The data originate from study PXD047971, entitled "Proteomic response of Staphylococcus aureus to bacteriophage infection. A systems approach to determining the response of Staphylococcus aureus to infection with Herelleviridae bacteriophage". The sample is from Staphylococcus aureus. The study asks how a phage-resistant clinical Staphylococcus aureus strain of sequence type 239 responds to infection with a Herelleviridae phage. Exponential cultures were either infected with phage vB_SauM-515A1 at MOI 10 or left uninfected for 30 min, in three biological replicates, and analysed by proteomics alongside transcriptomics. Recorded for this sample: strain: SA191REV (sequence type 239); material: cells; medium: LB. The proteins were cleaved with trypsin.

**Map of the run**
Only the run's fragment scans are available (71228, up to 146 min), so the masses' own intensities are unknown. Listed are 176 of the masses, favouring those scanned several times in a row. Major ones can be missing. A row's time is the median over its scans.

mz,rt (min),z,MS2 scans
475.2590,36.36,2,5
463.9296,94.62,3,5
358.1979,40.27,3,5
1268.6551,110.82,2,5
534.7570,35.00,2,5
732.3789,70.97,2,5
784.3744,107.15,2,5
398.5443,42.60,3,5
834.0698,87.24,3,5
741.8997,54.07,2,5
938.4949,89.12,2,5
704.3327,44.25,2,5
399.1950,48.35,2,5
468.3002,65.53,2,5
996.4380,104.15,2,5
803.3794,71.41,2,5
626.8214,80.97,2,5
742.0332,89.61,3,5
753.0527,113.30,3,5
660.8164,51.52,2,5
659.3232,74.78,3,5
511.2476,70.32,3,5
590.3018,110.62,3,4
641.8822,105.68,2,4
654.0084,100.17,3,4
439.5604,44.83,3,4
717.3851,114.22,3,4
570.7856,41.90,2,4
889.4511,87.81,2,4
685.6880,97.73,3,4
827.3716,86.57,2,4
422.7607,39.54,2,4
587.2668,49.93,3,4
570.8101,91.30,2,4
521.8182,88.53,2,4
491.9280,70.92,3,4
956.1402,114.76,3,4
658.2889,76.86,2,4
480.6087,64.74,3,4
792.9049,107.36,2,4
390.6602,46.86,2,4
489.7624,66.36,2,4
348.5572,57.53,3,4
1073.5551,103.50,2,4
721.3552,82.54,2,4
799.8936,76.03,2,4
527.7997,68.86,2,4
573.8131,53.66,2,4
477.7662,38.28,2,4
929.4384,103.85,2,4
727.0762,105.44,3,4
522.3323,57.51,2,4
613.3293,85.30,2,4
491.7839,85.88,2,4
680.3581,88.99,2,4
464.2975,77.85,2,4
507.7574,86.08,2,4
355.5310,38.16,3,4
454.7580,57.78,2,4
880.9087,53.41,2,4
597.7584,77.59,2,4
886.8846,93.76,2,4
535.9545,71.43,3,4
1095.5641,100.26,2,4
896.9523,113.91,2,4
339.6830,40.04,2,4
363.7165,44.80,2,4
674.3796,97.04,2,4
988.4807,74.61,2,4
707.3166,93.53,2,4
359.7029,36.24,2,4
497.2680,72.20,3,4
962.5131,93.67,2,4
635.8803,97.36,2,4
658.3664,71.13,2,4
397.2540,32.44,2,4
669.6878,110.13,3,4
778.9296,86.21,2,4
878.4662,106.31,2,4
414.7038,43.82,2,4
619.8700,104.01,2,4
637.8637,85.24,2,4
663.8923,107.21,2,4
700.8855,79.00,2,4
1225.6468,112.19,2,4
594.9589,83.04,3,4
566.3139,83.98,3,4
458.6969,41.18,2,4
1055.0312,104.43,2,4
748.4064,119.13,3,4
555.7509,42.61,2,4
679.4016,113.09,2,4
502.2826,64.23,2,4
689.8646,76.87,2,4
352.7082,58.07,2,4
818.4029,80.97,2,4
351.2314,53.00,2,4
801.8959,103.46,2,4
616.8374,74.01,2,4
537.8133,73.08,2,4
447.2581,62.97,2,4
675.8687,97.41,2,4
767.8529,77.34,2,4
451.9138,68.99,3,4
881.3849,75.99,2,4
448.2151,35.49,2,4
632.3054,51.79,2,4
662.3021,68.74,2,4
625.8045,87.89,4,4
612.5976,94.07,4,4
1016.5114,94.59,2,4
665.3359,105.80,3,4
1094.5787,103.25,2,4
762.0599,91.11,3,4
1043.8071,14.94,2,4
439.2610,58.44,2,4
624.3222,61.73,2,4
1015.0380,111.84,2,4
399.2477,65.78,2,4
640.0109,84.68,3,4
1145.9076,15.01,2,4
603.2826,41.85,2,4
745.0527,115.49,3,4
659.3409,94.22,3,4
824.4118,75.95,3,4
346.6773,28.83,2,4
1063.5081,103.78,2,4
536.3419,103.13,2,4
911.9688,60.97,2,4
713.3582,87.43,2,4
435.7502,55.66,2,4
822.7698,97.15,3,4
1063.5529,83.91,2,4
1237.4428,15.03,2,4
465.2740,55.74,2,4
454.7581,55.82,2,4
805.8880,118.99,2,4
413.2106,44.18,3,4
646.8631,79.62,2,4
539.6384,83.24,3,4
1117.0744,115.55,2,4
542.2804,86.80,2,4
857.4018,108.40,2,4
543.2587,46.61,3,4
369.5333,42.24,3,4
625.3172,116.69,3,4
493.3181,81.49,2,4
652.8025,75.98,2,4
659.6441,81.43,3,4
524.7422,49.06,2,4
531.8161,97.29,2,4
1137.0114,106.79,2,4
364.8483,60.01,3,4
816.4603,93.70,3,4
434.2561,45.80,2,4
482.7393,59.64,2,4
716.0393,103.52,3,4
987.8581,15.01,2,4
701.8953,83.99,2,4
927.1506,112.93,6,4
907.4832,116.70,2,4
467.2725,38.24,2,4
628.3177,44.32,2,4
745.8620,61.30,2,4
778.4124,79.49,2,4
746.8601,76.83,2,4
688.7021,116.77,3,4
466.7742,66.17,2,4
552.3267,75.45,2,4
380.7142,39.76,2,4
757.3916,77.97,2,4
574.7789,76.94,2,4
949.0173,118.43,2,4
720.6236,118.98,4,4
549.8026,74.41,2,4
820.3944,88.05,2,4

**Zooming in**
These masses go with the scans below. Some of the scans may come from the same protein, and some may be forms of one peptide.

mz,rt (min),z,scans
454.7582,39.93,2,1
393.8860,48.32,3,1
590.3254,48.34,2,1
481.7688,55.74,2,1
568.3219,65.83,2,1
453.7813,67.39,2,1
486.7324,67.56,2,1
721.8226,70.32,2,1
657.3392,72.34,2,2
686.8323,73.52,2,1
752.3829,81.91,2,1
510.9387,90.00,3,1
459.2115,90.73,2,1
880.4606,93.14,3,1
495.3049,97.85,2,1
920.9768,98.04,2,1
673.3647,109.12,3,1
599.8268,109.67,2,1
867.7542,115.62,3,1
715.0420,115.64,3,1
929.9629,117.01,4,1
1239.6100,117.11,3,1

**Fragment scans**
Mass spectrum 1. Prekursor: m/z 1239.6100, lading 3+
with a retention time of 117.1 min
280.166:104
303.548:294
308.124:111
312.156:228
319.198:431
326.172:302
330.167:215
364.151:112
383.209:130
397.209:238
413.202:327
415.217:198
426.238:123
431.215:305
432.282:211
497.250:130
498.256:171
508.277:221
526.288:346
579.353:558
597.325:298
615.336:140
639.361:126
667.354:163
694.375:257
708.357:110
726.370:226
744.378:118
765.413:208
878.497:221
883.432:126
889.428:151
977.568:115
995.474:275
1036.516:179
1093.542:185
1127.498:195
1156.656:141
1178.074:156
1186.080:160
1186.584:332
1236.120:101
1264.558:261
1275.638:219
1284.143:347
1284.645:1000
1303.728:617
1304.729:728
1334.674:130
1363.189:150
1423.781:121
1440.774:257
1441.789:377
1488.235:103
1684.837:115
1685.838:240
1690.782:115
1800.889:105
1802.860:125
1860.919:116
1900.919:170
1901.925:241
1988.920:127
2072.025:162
Annotated peaks: 319.198 = y3, 432.282 = y4, 579.353 = y5, 694.375 = y6, 765.413 = y7, 383.209 = y7 2+, 878.497 = y8, 977.568 = y9, 1303.728 = y12, 1440.774 = y13, 1684.837 = y15, 1900.919 = y17, 1186.080 = y21 2+, 1284.143 = y23 2+, 330.167 = b3, 431.215 = b4, 615.336 = b6, 744.378 = b7, 1275.638 = y23-NH3 2+, 312.156 = b3-H2O, 413.202 = b4-H2O, 526.288 = b5-H2O, 597.325 = b6-H2O, 726.370 = b7-H2O, 889.428 = b8-H2O, 1685.838 = b16-H2O, 308.124 = internal-YSG, 364.151 = internal-AEY, 415.217 = internal-ETLA, 426.238 = internal-PTQV, 497.250 = internal-PVWN, 667.354 = internal-PVWNGL, 1186.584 = y21 2+ 13C, 1284.645 = y23 2+ 13C, 1304.729 = y12 13C, 1441.789 = y13 13C, 1901.925 = y17 13C
Candidate sequences:
* TVETLAEYSGVPVWNGLTDEDHPTQVLADFLTAK (prob. 99%)
From: Ornithine carbamoyltransferase (argF, P0C6P3)

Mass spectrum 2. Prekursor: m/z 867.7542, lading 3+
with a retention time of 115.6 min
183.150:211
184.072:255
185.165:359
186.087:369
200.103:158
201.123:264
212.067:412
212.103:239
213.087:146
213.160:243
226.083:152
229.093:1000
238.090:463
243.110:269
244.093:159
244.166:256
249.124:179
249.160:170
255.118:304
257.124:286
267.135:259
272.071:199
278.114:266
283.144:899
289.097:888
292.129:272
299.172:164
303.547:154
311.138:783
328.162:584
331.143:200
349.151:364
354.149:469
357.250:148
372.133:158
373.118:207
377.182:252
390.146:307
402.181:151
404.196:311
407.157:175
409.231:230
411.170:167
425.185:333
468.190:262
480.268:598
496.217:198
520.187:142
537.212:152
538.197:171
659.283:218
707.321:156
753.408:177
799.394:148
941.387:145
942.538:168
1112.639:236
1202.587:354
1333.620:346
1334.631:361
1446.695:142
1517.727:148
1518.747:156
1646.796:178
Annotated peaks: 244.166 = y2, 404.196 = y3, 753.408 = y6, 1202.587 = y10, 1333.620 = y11, 1446.695 = y12, 229.093 = b2, 328.162 = b3, 212.067 = b2-NH3, 311.138 = b3-NH3, 496.217 = b5-NH3, 200.103 = internal-GAA, 257.124 = internal-ANA, 299.172 = internal-NAL, 1334.631 = y11 13C
Candidate sequences:
* NNVANALMQGAAIMGMNFHLVC(cam)PK (prob. 90%)
From: Ornithine carbamoyltransferase (argF, P0C6P3)

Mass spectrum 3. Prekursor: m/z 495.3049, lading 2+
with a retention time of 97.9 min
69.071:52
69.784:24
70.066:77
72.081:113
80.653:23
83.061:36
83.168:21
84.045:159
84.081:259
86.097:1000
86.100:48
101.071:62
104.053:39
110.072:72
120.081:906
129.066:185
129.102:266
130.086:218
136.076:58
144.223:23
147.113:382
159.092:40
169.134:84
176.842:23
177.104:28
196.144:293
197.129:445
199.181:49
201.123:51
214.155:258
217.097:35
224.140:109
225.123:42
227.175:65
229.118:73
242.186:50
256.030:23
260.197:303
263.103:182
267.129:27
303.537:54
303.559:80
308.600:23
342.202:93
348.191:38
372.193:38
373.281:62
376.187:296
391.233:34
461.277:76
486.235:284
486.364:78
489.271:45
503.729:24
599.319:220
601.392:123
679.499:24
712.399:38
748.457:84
Annotated peaks: 147.113 = y1, 260.197 = y2, 373.281 = y3, 486.364 = y4, 601.392 = y5, 748.457 = y6, 129.102 = y1-H2O, 130.086 = y1-NH3, 242.186 = y2-H2O, 224.140 = b2-H2O, 225.123 = b2-NH3, 372.193 = b3-NH3, 486.235 = b4-H2O, 599.319 = b5-H2O, 712.399 = b6-H2O, 101.071 = a1, 214.155 = a2, 199.181 = internal-LI-CO, 201.123 = internal-DL-CO, 227.175 = internal-LI, 229.118 = internal-DL, 263.103 = internal-FD, 342.202 = internal-DLI, 376.187 = internal-IFD, 489.271 = internal-IFDL, 84.045 = Imm-Q-NH3, 84.081 = Imm-K-NH3, 86.097 = Imm-L/I, 120.081 = Imm-F
Candidate sequences:
* QIFDLILK (prob. 99%)
From: DNA polymerase III subunit alpha (dnaE, P63979)

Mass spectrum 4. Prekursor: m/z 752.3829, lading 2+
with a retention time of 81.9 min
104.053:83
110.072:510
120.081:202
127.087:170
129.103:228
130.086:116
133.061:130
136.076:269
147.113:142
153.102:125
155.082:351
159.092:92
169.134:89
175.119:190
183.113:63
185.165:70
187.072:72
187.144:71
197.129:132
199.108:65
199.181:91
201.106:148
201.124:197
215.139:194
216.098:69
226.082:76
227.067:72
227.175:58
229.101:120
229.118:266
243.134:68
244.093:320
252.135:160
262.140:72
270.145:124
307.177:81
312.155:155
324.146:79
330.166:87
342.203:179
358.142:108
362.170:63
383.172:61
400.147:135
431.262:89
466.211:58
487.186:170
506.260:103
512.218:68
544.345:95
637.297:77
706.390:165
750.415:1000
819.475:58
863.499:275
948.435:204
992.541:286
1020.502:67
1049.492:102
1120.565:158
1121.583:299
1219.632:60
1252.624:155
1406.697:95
Annotated peaks: 175.119 = y1, 750.415 = y6, 863.499 = y7, 992.541 = y8, 1121.583 = y9, 1252.624 = y10, 1406.697 = y12, 155.082 = b2, 252.135 = b3, 383.172 = b4, 512.218 = b5, 127.087 = a2, 358.142 = internal-PME, 362.170 = internal-PTY, 487.186 = internal-PMEE, 104.053 = Imm-M, 136.076 = Imm-Y
Candidate sequences:
* PGPMEEIPTYITR (prob. 99%)
From: DNA polymerase III subunit alpha (dnaE, P63979)

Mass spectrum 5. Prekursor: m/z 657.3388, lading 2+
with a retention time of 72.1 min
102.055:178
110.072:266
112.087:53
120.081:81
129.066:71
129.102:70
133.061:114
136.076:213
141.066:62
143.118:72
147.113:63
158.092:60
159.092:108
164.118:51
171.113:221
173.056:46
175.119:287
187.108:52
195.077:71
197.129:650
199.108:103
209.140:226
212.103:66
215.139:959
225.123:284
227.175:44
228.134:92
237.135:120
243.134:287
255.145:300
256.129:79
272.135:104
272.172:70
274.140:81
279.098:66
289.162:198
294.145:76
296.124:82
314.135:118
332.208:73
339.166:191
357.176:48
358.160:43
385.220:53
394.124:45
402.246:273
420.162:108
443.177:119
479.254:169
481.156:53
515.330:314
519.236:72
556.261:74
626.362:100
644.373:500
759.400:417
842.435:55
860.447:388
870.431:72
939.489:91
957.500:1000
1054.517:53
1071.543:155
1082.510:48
Annotated peaks: 175.119 = y1, 289.162 = y2, 402.246 = y3, 515.330 = y4, 644.373 = y5, 759.400 = y6, 860.447 = y7, 957.500 = y8, 479.254 = y8 2+, 1071.543 = y9, 243.134 = b2, 357.176 = b3, 158.092 = y1-NH3, 272.135 = y2-NH3, 385.220 = y3-NH3, 626.362 = y5-H2O, 842.435 = y7-H2O, 939.489 = y8-H2O, 1054.517 = y9-NH3, 225.123 = b2-H2O, 339.166 = b3-H2O, 102.055 = a1, 215.139 = a2, 171.113 = internal-PT-CO, 199.108 = internal-PT, 212.103 = internal-NP, 227.175 = internal-LL, 228.134 = internal-LN, 296.124 = internal-PTD-H2O, 314.135 = internal-PTD, 358.160 = internal-DEL, 443.177 = internal-PTDE, 556.261 = internal-PTDEL, 112.087 = Imm-R-NH3
Candidate sequences:
* ELNPTDELLNR (prob. 99%)
From: Ornithine carbamoyltransferase (argF, P0C6P3)

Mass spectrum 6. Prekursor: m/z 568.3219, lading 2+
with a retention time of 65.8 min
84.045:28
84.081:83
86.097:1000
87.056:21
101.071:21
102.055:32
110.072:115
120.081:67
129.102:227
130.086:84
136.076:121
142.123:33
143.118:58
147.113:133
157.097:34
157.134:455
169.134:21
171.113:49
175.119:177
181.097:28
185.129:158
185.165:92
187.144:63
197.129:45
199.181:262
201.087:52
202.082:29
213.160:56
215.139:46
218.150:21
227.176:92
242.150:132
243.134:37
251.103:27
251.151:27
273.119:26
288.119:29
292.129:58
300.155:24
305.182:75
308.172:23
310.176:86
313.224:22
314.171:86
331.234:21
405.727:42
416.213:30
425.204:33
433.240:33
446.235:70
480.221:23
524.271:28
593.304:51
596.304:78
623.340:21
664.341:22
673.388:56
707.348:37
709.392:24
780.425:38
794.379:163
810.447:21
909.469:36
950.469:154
Annotated peaks: 147.113 = y1, 218.150 = y2, 305.182 = y3, 433.240 = y4, 596.304 = y5, 709.392 = y6, 780.425 = y7, 909.469 = y8, 227.176 = b2, 129.102 = y1-H2O, 130.086 = y1-NH3, 416.213 = y4-NH3, 446.235 = y8-H2O 2+, 199.181 = a2, 314.171 = internal-LEA, 84.045 = Imm-E-H2O, 84.081 = Imm-K-NH3, 86.097 = Imm-L/I, 101.071 = Imm-Q, 102.055 = Imm-E, 136.076 = Imm-Y
Candidate sequences:
* ILEAIYQSAK (prob. 99%)
From: NADH-dependent dehydrogenase (ycjS_1, A0A7U4FKI7)
Probably co-isolated: AIGVSNFGVDR, charge 2, m/z 567.80; its peaks: 175.119 = y1, 185.129 = b2, 242.150 = b3, 593.304 = y5, 707.348 = y6, 794.379 = y7, 950.469 = y9

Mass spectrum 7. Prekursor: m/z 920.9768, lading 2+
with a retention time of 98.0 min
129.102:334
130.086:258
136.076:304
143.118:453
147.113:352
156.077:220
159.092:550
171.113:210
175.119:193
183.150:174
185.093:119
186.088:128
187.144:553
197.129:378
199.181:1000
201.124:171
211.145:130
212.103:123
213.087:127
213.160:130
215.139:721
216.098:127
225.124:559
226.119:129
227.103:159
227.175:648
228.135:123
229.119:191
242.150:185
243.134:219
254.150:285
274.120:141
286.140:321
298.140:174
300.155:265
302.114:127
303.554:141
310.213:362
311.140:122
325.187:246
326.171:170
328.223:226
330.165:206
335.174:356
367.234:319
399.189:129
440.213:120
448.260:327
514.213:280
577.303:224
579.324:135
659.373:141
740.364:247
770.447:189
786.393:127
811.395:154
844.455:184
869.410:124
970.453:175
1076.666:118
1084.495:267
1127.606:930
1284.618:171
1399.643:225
Annotated peaks: 147.113 = y1, 659.373 = y6, 844.455 = y8, 1127.606 = y11, 243.134 = b2, 300.155 = b3, 811.395 = b7, 129.102 = y1-H2O, 130.086 = y1-NH3, 225.124 = b2-H2O, 215.139 = a2, 286.140 = internal-GID, 159.092 = Imm-W
Candidate sequences:
* ELGIDWPSVNANLDAVK (prob. 90%)
From: GNAT family acetyltransferase (ytmI, A0A380DR20)

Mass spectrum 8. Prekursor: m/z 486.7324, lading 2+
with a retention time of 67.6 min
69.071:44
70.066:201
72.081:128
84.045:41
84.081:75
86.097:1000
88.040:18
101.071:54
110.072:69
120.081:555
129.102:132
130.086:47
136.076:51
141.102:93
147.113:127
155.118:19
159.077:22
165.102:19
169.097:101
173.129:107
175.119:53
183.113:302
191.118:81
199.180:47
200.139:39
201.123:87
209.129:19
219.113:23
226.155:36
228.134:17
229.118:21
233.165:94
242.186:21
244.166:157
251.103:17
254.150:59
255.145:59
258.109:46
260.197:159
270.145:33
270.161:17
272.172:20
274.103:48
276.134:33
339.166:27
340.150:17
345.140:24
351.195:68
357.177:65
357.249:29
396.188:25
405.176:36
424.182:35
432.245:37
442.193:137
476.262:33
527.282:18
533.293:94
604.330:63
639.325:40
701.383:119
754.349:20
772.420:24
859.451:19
Annotated peaks: 175.119 = y1, 272.172 = y2, 476.262 = y4, 639.325 = y5, 754.349 = y6, 219.113 = b2, 255.145 = y2-NH3, 191.118 = a2, 70.066 = Imm-P, 88.040 = Imm-D, 120.081 = Imm-F, 136.076 = Imm-Y
Candidate sequences:
* FADYGFPR (prob. 99%)
From: DNA polymerase III subunit alpha (dnaE, P63979)

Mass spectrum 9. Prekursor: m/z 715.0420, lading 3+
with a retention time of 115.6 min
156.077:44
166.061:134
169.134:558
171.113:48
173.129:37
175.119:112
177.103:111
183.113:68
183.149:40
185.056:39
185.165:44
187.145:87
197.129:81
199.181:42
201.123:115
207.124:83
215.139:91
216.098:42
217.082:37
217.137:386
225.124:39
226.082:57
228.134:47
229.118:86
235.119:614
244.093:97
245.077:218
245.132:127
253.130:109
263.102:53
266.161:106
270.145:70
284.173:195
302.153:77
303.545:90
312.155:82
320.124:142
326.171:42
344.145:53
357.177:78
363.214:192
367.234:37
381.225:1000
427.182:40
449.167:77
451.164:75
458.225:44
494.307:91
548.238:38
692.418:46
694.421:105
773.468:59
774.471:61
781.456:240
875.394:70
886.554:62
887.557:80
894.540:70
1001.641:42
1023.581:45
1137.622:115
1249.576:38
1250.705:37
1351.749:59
Annotated peaks: 284.173 = y2, 381.225 = y3, 494.307 = y4, 694.421 = y6, 781.456 = y7, 894.540 = y8, 1023.581 = y9, 1137.622 = y10, 1250.705 = y11, 1351.749 = y12, 245.132 = b2, 302.153 = b3, 1249.576 = b11, 266.161 = y2-H2O, 363.214 = y3-H2O, 875.394 = b8-H2O, 217.137 = a2, 320.124 = internal-GFD, 344.145 = internal-DEV, 357.177 = internal-LNE, 449.167 = internal-GFDE, 451.164 = internal-MGFD, 458.225 = internal-TLNE
Candidate sequences:
* IMGFDEVTLNEISSLIPHK (prob. 99%)
From: DNA polymerase III subunit alpha (dnaE, P63979)

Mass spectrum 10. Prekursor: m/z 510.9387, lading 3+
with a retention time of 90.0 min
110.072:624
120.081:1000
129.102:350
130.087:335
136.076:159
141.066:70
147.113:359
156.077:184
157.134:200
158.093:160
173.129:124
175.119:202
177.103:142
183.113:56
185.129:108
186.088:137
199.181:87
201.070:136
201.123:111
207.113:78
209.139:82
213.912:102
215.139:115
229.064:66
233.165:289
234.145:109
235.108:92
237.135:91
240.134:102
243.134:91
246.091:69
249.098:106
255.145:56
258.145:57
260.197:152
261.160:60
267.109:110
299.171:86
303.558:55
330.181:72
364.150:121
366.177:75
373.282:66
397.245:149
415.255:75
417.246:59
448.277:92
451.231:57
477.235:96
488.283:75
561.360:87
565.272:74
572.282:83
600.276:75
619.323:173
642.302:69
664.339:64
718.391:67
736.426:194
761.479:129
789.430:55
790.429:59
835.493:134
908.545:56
Annotated peaks: 147.113 = y1, 260.197 = y2, 373.282 = y3, 736.426 = y6, 835.493 = y7, 246.091 = b2, 129.102 = y1-H2O, 130.087 = y1-NH3, 229.064 = b2-NH3, 299.171 = internal-NAL, 364.150 = internal-SFE, 366.177 = internal-EHV, 451.231 = internal-ALEH, 477.235 = internal-SFEL, 110.072 = Imm-H, 120.081 = Imm-F
Candidate sequences:
* MNALEHVSFELLK (prob. 99%)
From: a variant or close relative of DNA polymerase III subunit alpha (dnaE, P63979)
Probably co-isolated: IFSIITLSK, charge 2, m/z 511.32; its peaks: 234.145 = y2, 261.160 = b2, 448.277 = y4, 561.360 = y5, 761.479 = y7, 908.545 = y8

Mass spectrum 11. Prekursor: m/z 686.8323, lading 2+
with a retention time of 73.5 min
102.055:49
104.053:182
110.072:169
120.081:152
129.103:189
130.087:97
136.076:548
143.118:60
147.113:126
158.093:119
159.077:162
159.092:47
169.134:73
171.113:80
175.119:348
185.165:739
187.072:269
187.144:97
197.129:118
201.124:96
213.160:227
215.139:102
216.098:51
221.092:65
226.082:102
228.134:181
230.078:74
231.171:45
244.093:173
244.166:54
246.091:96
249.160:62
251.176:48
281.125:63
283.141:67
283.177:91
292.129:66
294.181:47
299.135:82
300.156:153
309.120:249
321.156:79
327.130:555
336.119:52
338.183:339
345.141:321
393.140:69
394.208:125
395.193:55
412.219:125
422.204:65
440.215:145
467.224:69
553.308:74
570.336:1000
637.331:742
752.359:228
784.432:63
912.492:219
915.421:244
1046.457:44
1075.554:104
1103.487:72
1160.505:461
Annotated peaks: 175.119 = y1, 338.183 = y2, 467.224 = y3, 637.331 = y5, 752.359 = y6, 915.421 = y7, 1046.457 = y8, 1103.487 = y9, 1160.505 = y10, 213.160 = b2, 158.093 = y1-NH3, 321.156 = y2-NH3, 185.165 = a2, 143.118 = internal-LG-CO, 171.113 = internal-LG, 228.134 = internal-LGG, 246.091 = internal-GGM, 300.156 = internal-GIE, 336.119 = internal-YDG, 102.055 = Imm-E, 104.053 = Imm-M, 136.076 = Imm-Y
Candidate sequences:
* VLGGMYDGIEYR (prob. 99%)
From: Ornithine carbamoyltransferase (argF, P0C6P3)

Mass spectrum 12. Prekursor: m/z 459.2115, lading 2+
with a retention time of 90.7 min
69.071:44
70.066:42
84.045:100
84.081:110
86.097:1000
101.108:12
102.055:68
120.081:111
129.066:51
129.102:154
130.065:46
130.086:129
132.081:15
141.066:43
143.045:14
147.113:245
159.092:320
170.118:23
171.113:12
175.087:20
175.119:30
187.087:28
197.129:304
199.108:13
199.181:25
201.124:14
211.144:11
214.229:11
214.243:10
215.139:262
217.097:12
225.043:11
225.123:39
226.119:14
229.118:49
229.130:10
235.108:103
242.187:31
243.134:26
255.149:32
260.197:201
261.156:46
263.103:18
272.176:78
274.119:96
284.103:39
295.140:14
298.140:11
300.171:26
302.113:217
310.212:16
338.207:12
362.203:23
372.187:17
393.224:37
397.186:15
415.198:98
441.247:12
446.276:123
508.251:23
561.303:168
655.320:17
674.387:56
Annotated peaks: 175.119 = y1, 393.224 = y3, 508.251 = y4, 655.320 = y5, 263.103 = b2, 229.130 = y2-NH3, 235.108 = a2, 120.081 = Imm-F
Candidate sequences:
* DFFDFAR (prob. 60%)
* anything else (prob. 40%)
From: DNA polymerase III subunit alpha (dnaE, P63979), if the peptide is right

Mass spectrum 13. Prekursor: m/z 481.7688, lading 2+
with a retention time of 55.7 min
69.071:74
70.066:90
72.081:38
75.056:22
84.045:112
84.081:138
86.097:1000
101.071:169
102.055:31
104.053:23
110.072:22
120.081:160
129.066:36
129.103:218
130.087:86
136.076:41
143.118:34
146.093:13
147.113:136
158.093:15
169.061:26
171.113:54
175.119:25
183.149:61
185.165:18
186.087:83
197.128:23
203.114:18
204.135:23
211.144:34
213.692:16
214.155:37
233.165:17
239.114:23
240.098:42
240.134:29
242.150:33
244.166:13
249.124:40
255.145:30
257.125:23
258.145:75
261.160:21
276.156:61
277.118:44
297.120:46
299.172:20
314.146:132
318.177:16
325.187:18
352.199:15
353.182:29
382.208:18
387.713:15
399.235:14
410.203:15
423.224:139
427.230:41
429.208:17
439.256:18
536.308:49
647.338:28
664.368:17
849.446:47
Annotated peaks: 147.113 = y1, 276.156 = y2, 423.224 = y3, 536.308 = y4, 664.368 = y5, 849.446 = y7, 171.113 = b2, 299.172 = b3, 427.230 = b4, 129.103 = y1-H2O, 130.087 = y1-NH3, 258.145 = y2-H2O, 647.338 = y5-NH3, 387.713 = y6-H2O 2+, 410.203 = b4-NH3, 143.118 = a2, 399.235 = a4, 158.093 = internal-GQ-CO, 186.087 = internal-GQ, 214.155 = internal-QI-CO, 233.165 = internal-IF-CO, 242.150 = internal-QI, 249.124 = internal-FE-CO, 257.125 = internal-QQ, 261.160 = internal-IF, 277.118 = internal-FE, 314.146 = internal-GQQ, 84.045 = Imm-E-H2O, 84.081 = Imm-K-NH3, 86.097 = Imm-L/I, 101.071 = Imm-Q, 102.055 = Imm-E, 120.081 = Imm-F
Candidate sequences:
* IGQQIFEK (prob. 99%)
From: Ornithine carbamoyltransferase (argF, P0C6P3)

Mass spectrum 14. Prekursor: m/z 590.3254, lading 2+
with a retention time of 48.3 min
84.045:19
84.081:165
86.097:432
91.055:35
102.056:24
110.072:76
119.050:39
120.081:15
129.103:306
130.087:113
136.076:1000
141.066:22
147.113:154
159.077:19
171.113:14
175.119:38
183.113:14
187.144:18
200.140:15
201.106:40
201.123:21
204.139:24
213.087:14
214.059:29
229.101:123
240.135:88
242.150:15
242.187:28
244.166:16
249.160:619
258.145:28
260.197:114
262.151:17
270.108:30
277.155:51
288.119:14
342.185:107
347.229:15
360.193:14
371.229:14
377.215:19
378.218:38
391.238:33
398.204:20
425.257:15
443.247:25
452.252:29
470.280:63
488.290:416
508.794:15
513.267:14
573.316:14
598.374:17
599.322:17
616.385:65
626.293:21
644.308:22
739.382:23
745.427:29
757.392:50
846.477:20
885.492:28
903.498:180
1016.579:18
Annotated peaks: 147.113 = y1, 260.197 = y2, 391.238 = y3, 488.290 = y4, 616.385 = y5, 745.427 = y6, 846.477 = y7, 903.498 = y8, 452.252 = y8 2+, 1016.579 = y9, 508.794 = y9 2+, 277.155 = b2, 129.103 = y1-H2O, 130.087 = y1-NH3, 242.187 = y2-H2O, 470.280 = y4-H2O, 885.492 = y8-H2O, 443.247 = y8-H2O 2+, 249.160 = a2, 141.066 = internal-GT-H2O, 159.077 = internal-GT, 171.113 = internal-IG, 201.106 = internal-PM-CO, 229.101 = internal-PM, 240.135 = internal-EK-H2O, 258.145 = internal-EK, 270.108 = internal-GTE-H2O, 288.119 = internal-GTE, 342.185 = internal-PML, 84.045 = Imm-E-H2O, 84.081 = Imm-K-NH3, 86.097 = Imm-L/I, 102.056 = Imm-E, 136.076 = Imm-Y
Candidate sequences:
* YIGTEKPMLK (prob. 99%)
From: Ornithine carbamoyltransferase (argF, P0C6P3)

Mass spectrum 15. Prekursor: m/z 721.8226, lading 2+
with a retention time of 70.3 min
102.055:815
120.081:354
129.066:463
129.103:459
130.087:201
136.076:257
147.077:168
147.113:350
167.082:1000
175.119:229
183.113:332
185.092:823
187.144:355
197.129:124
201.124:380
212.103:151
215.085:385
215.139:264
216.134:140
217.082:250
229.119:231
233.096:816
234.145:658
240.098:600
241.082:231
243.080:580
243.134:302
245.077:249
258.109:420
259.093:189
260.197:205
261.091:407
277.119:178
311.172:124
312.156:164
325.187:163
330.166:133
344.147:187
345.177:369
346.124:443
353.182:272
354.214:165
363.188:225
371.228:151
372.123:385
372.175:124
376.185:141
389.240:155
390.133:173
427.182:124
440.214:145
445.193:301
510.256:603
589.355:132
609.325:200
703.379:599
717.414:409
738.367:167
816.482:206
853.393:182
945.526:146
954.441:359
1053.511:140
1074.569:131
Annotated peaks: 147.113 = y1, 234.145 = y2, 363.188 = y3, 510.256 = y4, 609.325 = y5, 738.367 = y6, 853.393 = y7, 954.441 = y8, 1053.511 = y9, 261.091 = b2, 390.133 = b3, 129.103 = y1-H2O, 130.087 = y1-NH3, 216.134 = y2-H2O, 345.177 = y3-H2O, 243.080 = b2-H2O, 372.123 = b3-H2O, 102.055 = a1, 233.096 = a2, 312.156 = internal-EVT-H2O, 330.166 = internal-EVT, 344.147 = internal-DEV, 346.124 = internal-TDE, 376.185 = internal-EVF, 445.193 = internal-EVTD, 120.081 = Imm-F
Candidate sequences:
* EMEVTDEVFESK (prob. 99%)
From: Ornithine carbamoyltransferase (argF, P0C6P3)

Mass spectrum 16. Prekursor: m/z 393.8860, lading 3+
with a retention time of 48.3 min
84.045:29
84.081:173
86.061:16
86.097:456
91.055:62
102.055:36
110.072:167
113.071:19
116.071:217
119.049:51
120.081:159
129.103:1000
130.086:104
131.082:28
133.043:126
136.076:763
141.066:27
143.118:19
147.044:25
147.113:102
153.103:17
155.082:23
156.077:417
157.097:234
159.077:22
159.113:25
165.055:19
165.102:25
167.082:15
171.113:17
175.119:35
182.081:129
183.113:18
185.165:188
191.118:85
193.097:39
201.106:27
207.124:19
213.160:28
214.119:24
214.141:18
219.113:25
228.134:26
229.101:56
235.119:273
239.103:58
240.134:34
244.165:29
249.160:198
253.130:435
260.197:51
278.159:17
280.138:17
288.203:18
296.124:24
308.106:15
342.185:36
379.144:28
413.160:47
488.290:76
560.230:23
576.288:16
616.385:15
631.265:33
Same neutral mass as scan 14, at another charge and at about the same time. Shared peaks include that scan's y1, y2, y4 and y5.
Annotated peaks: 147.113 = y1, 260.197 = y2, 488.290 = y4, 616.385 = y5, 129.103 = y1-H2O, 130.086 = y1-NH3, 249.160 = a2, 342.185 = internal-PML, 84.045 = Imm-E-H2O, 84.081 = Imm-K-NH3, 86.097 = Imm-L/I, 102.055 = Imm-E, 136.076 = Imm-Y
Candidate sequences:
* YIGTEKPMLK (prob. 90%)
From: Ornithine carbamoyltransferase (argF, P0C6P3)

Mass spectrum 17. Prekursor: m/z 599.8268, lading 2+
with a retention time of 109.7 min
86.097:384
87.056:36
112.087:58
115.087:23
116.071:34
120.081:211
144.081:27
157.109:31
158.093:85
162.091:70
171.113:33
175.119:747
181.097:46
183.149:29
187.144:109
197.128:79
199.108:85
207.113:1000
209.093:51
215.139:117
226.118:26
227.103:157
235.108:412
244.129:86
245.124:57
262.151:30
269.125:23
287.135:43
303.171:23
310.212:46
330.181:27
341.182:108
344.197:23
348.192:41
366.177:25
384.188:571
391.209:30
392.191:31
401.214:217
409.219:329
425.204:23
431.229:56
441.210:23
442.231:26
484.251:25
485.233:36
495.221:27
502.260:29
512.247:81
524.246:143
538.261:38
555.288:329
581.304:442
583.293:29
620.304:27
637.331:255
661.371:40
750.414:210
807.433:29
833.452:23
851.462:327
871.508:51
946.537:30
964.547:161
Annotated peaks: 175.119 = y1, 262.151 = y2, 409.219 = y3, 524.246 = y4, 637.331 = y5, 750.414 = y6, 851.462 = y7, 964.547 = y8, 235.108 = b2, 348.192 = b3, 157.109 = y1-H2O, 158.093 = y1-NH3, 245.124 = y2-NH3, 391.209 = y3-H2O, 392.191 = y3-NH3, 620.304 = y5-NH3, 833.452 = y7-H2O, 946.537 = y8-H2O, 330.181 = b3-H2O, 431.229 = b4-H2O, 207.113 = a2, 187.144 = internal-LT-CO, 197.128 = internal-LT-H2O, 215.139 = internal-LT, 86.097 = Imm-L/I, 112.087 = Imm-R-NH3, 120.081 = Imm-F
Candidate sequences:
* SFLTLLDFSR (prob. 99%)
From: Ornithine carbamoyltransferase (argF, P0C6P3)

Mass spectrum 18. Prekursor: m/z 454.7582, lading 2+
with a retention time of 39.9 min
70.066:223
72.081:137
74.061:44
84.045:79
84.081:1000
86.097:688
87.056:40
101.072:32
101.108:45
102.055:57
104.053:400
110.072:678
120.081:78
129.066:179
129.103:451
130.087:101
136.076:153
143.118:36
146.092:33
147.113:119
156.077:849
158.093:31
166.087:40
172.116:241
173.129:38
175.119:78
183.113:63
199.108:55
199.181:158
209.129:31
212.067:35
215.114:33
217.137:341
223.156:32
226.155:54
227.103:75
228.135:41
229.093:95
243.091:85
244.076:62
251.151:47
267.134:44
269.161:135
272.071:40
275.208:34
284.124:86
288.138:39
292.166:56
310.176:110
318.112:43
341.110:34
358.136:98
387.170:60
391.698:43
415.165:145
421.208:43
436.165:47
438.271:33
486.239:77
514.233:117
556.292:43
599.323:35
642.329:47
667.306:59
Annotated peaks: 147.113 = y1, 275.208 = y2, 438.271 = y3, 129.103 = y1-H2O, 130.087 = y1-NH3, 199.181 = a2, 84.045 = Imm-E-H2O, 84.081 = Imm-K-NH3, 86.097 = Imm-L/I, 101.108 = Imm-K, 102.055 = Imm-E, 136.076 = Imm-Y
Candidate sequences:
* LLEDYKK (prob. 40%)
* anything else (prob. 60%)
From: Uncharacterized protein (NCTC6133_01394, A0A380DRH3), if the peptide is right

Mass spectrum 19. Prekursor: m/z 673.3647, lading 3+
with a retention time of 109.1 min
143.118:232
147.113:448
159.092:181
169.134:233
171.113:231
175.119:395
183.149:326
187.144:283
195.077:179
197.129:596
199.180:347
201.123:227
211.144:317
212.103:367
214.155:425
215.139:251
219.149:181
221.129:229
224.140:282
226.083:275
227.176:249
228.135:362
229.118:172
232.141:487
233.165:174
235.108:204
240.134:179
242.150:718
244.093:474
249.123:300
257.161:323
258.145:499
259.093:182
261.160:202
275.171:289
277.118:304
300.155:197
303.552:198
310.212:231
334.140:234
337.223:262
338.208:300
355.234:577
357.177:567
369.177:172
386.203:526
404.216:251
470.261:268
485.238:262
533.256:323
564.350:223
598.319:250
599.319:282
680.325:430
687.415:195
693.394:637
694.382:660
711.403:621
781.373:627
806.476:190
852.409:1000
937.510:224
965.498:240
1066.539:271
Annotated peaks: 147.113 = y1, 275.171 = y2, 404.216 = y3, 533.256 = y4, 680.325 = y5, 781.373 = y6, 852.409 = y7, 965.498 = y8, 1066.539 = y9, 242.150 = b2, 355.234 = b3, 711.403 = b6, 257.161 = y2-H2O, 258.145 = y2-NH3, 386.203 = y3-H2O, 224.140 = b2-H2O, 337.223 = b3-H2O, 338.208 = b3-NH3, 564.350 = b5-H2O, 693.394 = b6-H2O, 694.382 = b6-NH3, 806.476 = b7-H2O, 214.155 = a2, 187.144 = internal-TL-CO, 197.129 = internal-TL-H2O, 199.180 = internal-LI-CO, 215.139 = internal-TL, 221.129 = internal-TF-CO, 226.083 = internal-NE-H2O, 227.176 = internal-LI, 228.135 = internal-IN, 244.093 = internal-NE, 249.123 = internal-TF, 259.093 = internal-EE, 277.118 = internal-FE, 357.177 = internal-INE, 470.261 = internal-IINE, 485.238 = internal-NEIQ
Candidate sequences:
* QLIINEIQTLATFEEQK (prob. 99%)
From: DNA polymerase III subunit alpha (dnaE, P63979)

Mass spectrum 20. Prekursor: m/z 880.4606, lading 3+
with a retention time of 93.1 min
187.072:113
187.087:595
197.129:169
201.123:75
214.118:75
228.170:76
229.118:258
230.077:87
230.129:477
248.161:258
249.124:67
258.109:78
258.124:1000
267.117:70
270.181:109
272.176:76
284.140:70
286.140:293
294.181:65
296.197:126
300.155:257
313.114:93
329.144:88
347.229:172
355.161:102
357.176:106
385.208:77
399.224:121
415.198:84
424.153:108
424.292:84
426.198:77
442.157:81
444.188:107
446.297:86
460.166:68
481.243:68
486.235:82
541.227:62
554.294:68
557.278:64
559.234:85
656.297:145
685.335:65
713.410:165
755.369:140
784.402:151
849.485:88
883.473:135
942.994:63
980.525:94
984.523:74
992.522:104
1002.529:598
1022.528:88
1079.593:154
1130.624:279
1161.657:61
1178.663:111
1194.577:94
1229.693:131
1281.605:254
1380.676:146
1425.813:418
Annotated peaks: 248.161 = y2, 347.229 = y3, 446.297 = y4, 1002.529 = y9, 1130.624 = y10, 1229.693 = y11, 1425.813 = y13, 713.410 = y13 2+, 942.994 = y17 2+, 992.522 = y18 2+, 258.124 = b2, 486.235 = b4, 557.278 = b5, 984.523 = y9-H2O, 230.129 = a2, 187.072 = internal-DA, 197.129 = internal-PV, 201.123 = internal-VT, 214.118 = internal-VN, 228.170 = internal-VK, 229.118 = internal-ID, 230.077 = internal-ND, 258.109 = internal-EQ, 270.181 = internal-AVV, 286.140 = internal-DAV, 296.197 = internal-PVV, 300.155 = internal-IDA, 329.144 = internal-VND, 355.161 = internal-PEQ, 385.208 = internal-DAVV, 399.224 = internal-IDAV, 415.198 = internal-WID, 424.292 = internal-PVVK, 426.198 = internal-PEQA, 460.166 = internal-NDTE
Candidate sequences:
* AWIDAVVNDTEPVVKPEQAMVVTK (prob. 99%)
From: NADH-dependent dehydrogenase (ycjS_1, A0A7U4FKI7)

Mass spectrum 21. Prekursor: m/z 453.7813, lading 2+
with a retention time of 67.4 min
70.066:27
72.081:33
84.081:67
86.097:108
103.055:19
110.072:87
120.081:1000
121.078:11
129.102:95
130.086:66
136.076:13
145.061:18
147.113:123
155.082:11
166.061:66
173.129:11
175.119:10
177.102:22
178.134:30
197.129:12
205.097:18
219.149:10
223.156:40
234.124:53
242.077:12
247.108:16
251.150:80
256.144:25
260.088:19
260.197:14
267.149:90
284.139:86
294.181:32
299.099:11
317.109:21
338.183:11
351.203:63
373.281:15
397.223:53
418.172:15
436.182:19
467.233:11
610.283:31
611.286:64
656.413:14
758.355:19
Annotated peaks: 147.113 = y1, 260.197 = y2, 373.281 = y3, 656.413 = y5, 251.150 = b2, 129.102 = y1-H2O, 130.086 = y1-NH3, 223.156 = a2, 397.223 = internal-PWL, 70.066 = Imm-P, 84.081 = Imm-K-NH3, 86.097 = Imm-L/I, 110.072 = Imm-H
Candidate sequences:
* LHPWLLK (prob. 95%)
From: GNAT family acetyltransferase (ytmI, A0A380DR20)

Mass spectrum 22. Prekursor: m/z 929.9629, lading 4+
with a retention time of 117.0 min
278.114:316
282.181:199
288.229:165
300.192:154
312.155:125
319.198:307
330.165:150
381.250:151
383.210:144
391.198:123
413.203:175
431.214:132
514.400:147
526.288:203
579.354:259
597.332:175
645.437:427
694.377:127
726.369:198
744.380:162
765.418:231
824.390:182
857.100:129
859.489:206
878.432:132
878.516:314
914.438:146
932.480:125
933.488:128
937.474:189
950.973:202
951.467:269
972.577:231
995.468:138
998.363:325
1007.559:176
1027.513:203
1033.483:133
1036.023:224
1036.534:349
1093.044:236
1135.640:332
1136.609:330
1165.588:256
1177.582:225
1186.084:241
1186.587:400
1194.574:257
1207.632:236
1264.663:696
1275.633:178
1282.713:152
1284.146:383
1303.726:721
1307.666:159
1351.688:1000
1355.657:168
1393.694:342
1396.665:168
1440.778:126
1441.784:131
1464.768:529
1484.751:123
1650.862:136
The same neutral mass as scan 1, in a different charge state and at about the same time. The peaks in common include that scan's y5, y6, y7, y7 2+, y12, y13, y21 2+ and y23 2+.
Annotated peaks: 319.198 = y3, 579.354 = y5, 694.377 = y6, 765.418 = y7, 383.210 = y7 2+, 1303.726 = y12, 1440.778 = y13, 950.973 = y17 2+, 1036.023 = y19 2+, 1093.044 = y20 2+, 1186.084 = y21 2+, 1284.146 = y23 2+, 937.474 = y26 3+, 330.165 = b3, 431.214 = b4, 744.380 = b7, 1027.513 = y19-NH3 2+, 1177.582 = y21-NH3 2+, 1275.633 = y23-NH3 2+, 312.155 = b3-H2O, 413.203 = b4-H2O, 526.288 = b5-H2O, 597.332 = b6-H2O, 726.369 = b7-H2O, 1033.483 = b10-H2O, 951.467 = y17 2+ 13C, 1036.534 = y19 2+ 13C, 1186.587 = y21 2+ 13C, 1441.784 = y13 13C
Candidate sequences:
* TVETLAEYSGVPVWNGLTDEDHPTQVLADFLTAK (prob. 90%)
From: Ornithine carbamoyltransferase (argF, P0C6P3)

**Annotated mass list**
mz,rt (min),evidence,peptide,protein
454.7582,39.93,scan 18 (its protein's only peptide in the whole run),LLEDYKK (only a guess),"Uncharacterized protein (A0A380DRH3), if the peptide is right (rests on one peptide)"
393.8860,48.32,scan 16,YIGTEKPMLK,argF
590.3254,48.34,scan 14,YIGTEKPMLK,argF
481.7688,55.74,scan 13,IGQQIFEK,argF
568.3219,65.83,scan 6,ILEAIYQSAK,NADH-dependent dehydrogenase (A0A7U4FKI7)
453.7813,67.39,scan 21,LHPWLLK,ytmI
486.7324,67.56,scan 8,FADYGFPR,dnaE
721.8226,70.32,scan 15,EMEVTDEVFESK,argF
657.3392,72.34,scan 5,ELNPTDELLNR,argF
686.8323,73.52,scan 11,VLGGMYDGIEYR,argF
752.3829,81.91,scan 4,PGPMEEIPTYITR,dnaE
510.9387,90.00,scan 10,MNALEHVSFELLK,a variant or close relative of dnaE
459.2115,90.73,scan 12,DFFDFAR (uncertain),"dnaE, if the peptide is right"
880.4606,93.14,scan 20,AWIDAVVNDTEPVVKPEQAMVVTK,NADH-dependent dehydrogenase (A0A7U4FKI7)
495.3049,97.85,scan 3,QIFDLILK,dnaE
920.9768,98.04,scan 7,ELGIDWPSVNANLDAVK,ytmI
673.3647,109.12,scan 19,QLIINEIQTLATFEEQK,dnaE
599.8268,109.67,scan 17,SFLTLLDFSR,argF
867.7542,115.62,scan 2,NNVANALMQGAAIMGMNFHLVC(cam)PK,argF
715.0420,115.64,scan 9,IMGFDEVTLNEISSLIPHK,dnaE
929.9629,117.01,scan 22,TVETLAEYSGVPVWNGLTDEDHPTQVLADFLTAK,argF
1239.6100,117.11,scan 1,TVETLAEYSGVPVWNGLTDEDHPTQVLADFLTAK,argF

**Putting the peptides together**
- Scans 1, 2, 5, 11, 13, 14, 15, 16, 17 and 22: 8 peptides of Ornithine carbamoyltransferase (argF, P0C6P3). These scans cover residues 8-17, 35-44, 96-107, 113-146, 166-200, 284-291 and 296-307 of its 333 residues.
- Scans 3, 4, 8, 9, 10 and 19: 6 peptides of DNA polymerase III subunit alpha (dnaE, P63979) or of its close relatives. Scan 12 may belong here too.
- Scans 6 and 20: 2 peptides of NADH-dependent dehydrogenase (ycjS_1, A0A7U4FKI7). These scans cover residues 318-351 of its 359 residues.
- Scans 7 and 21: 2 peptides of GNAT family acetyltransferase (ytmI, A0A380DR20). These scans cover residues 34-50 and 133-139 of its 182 residues.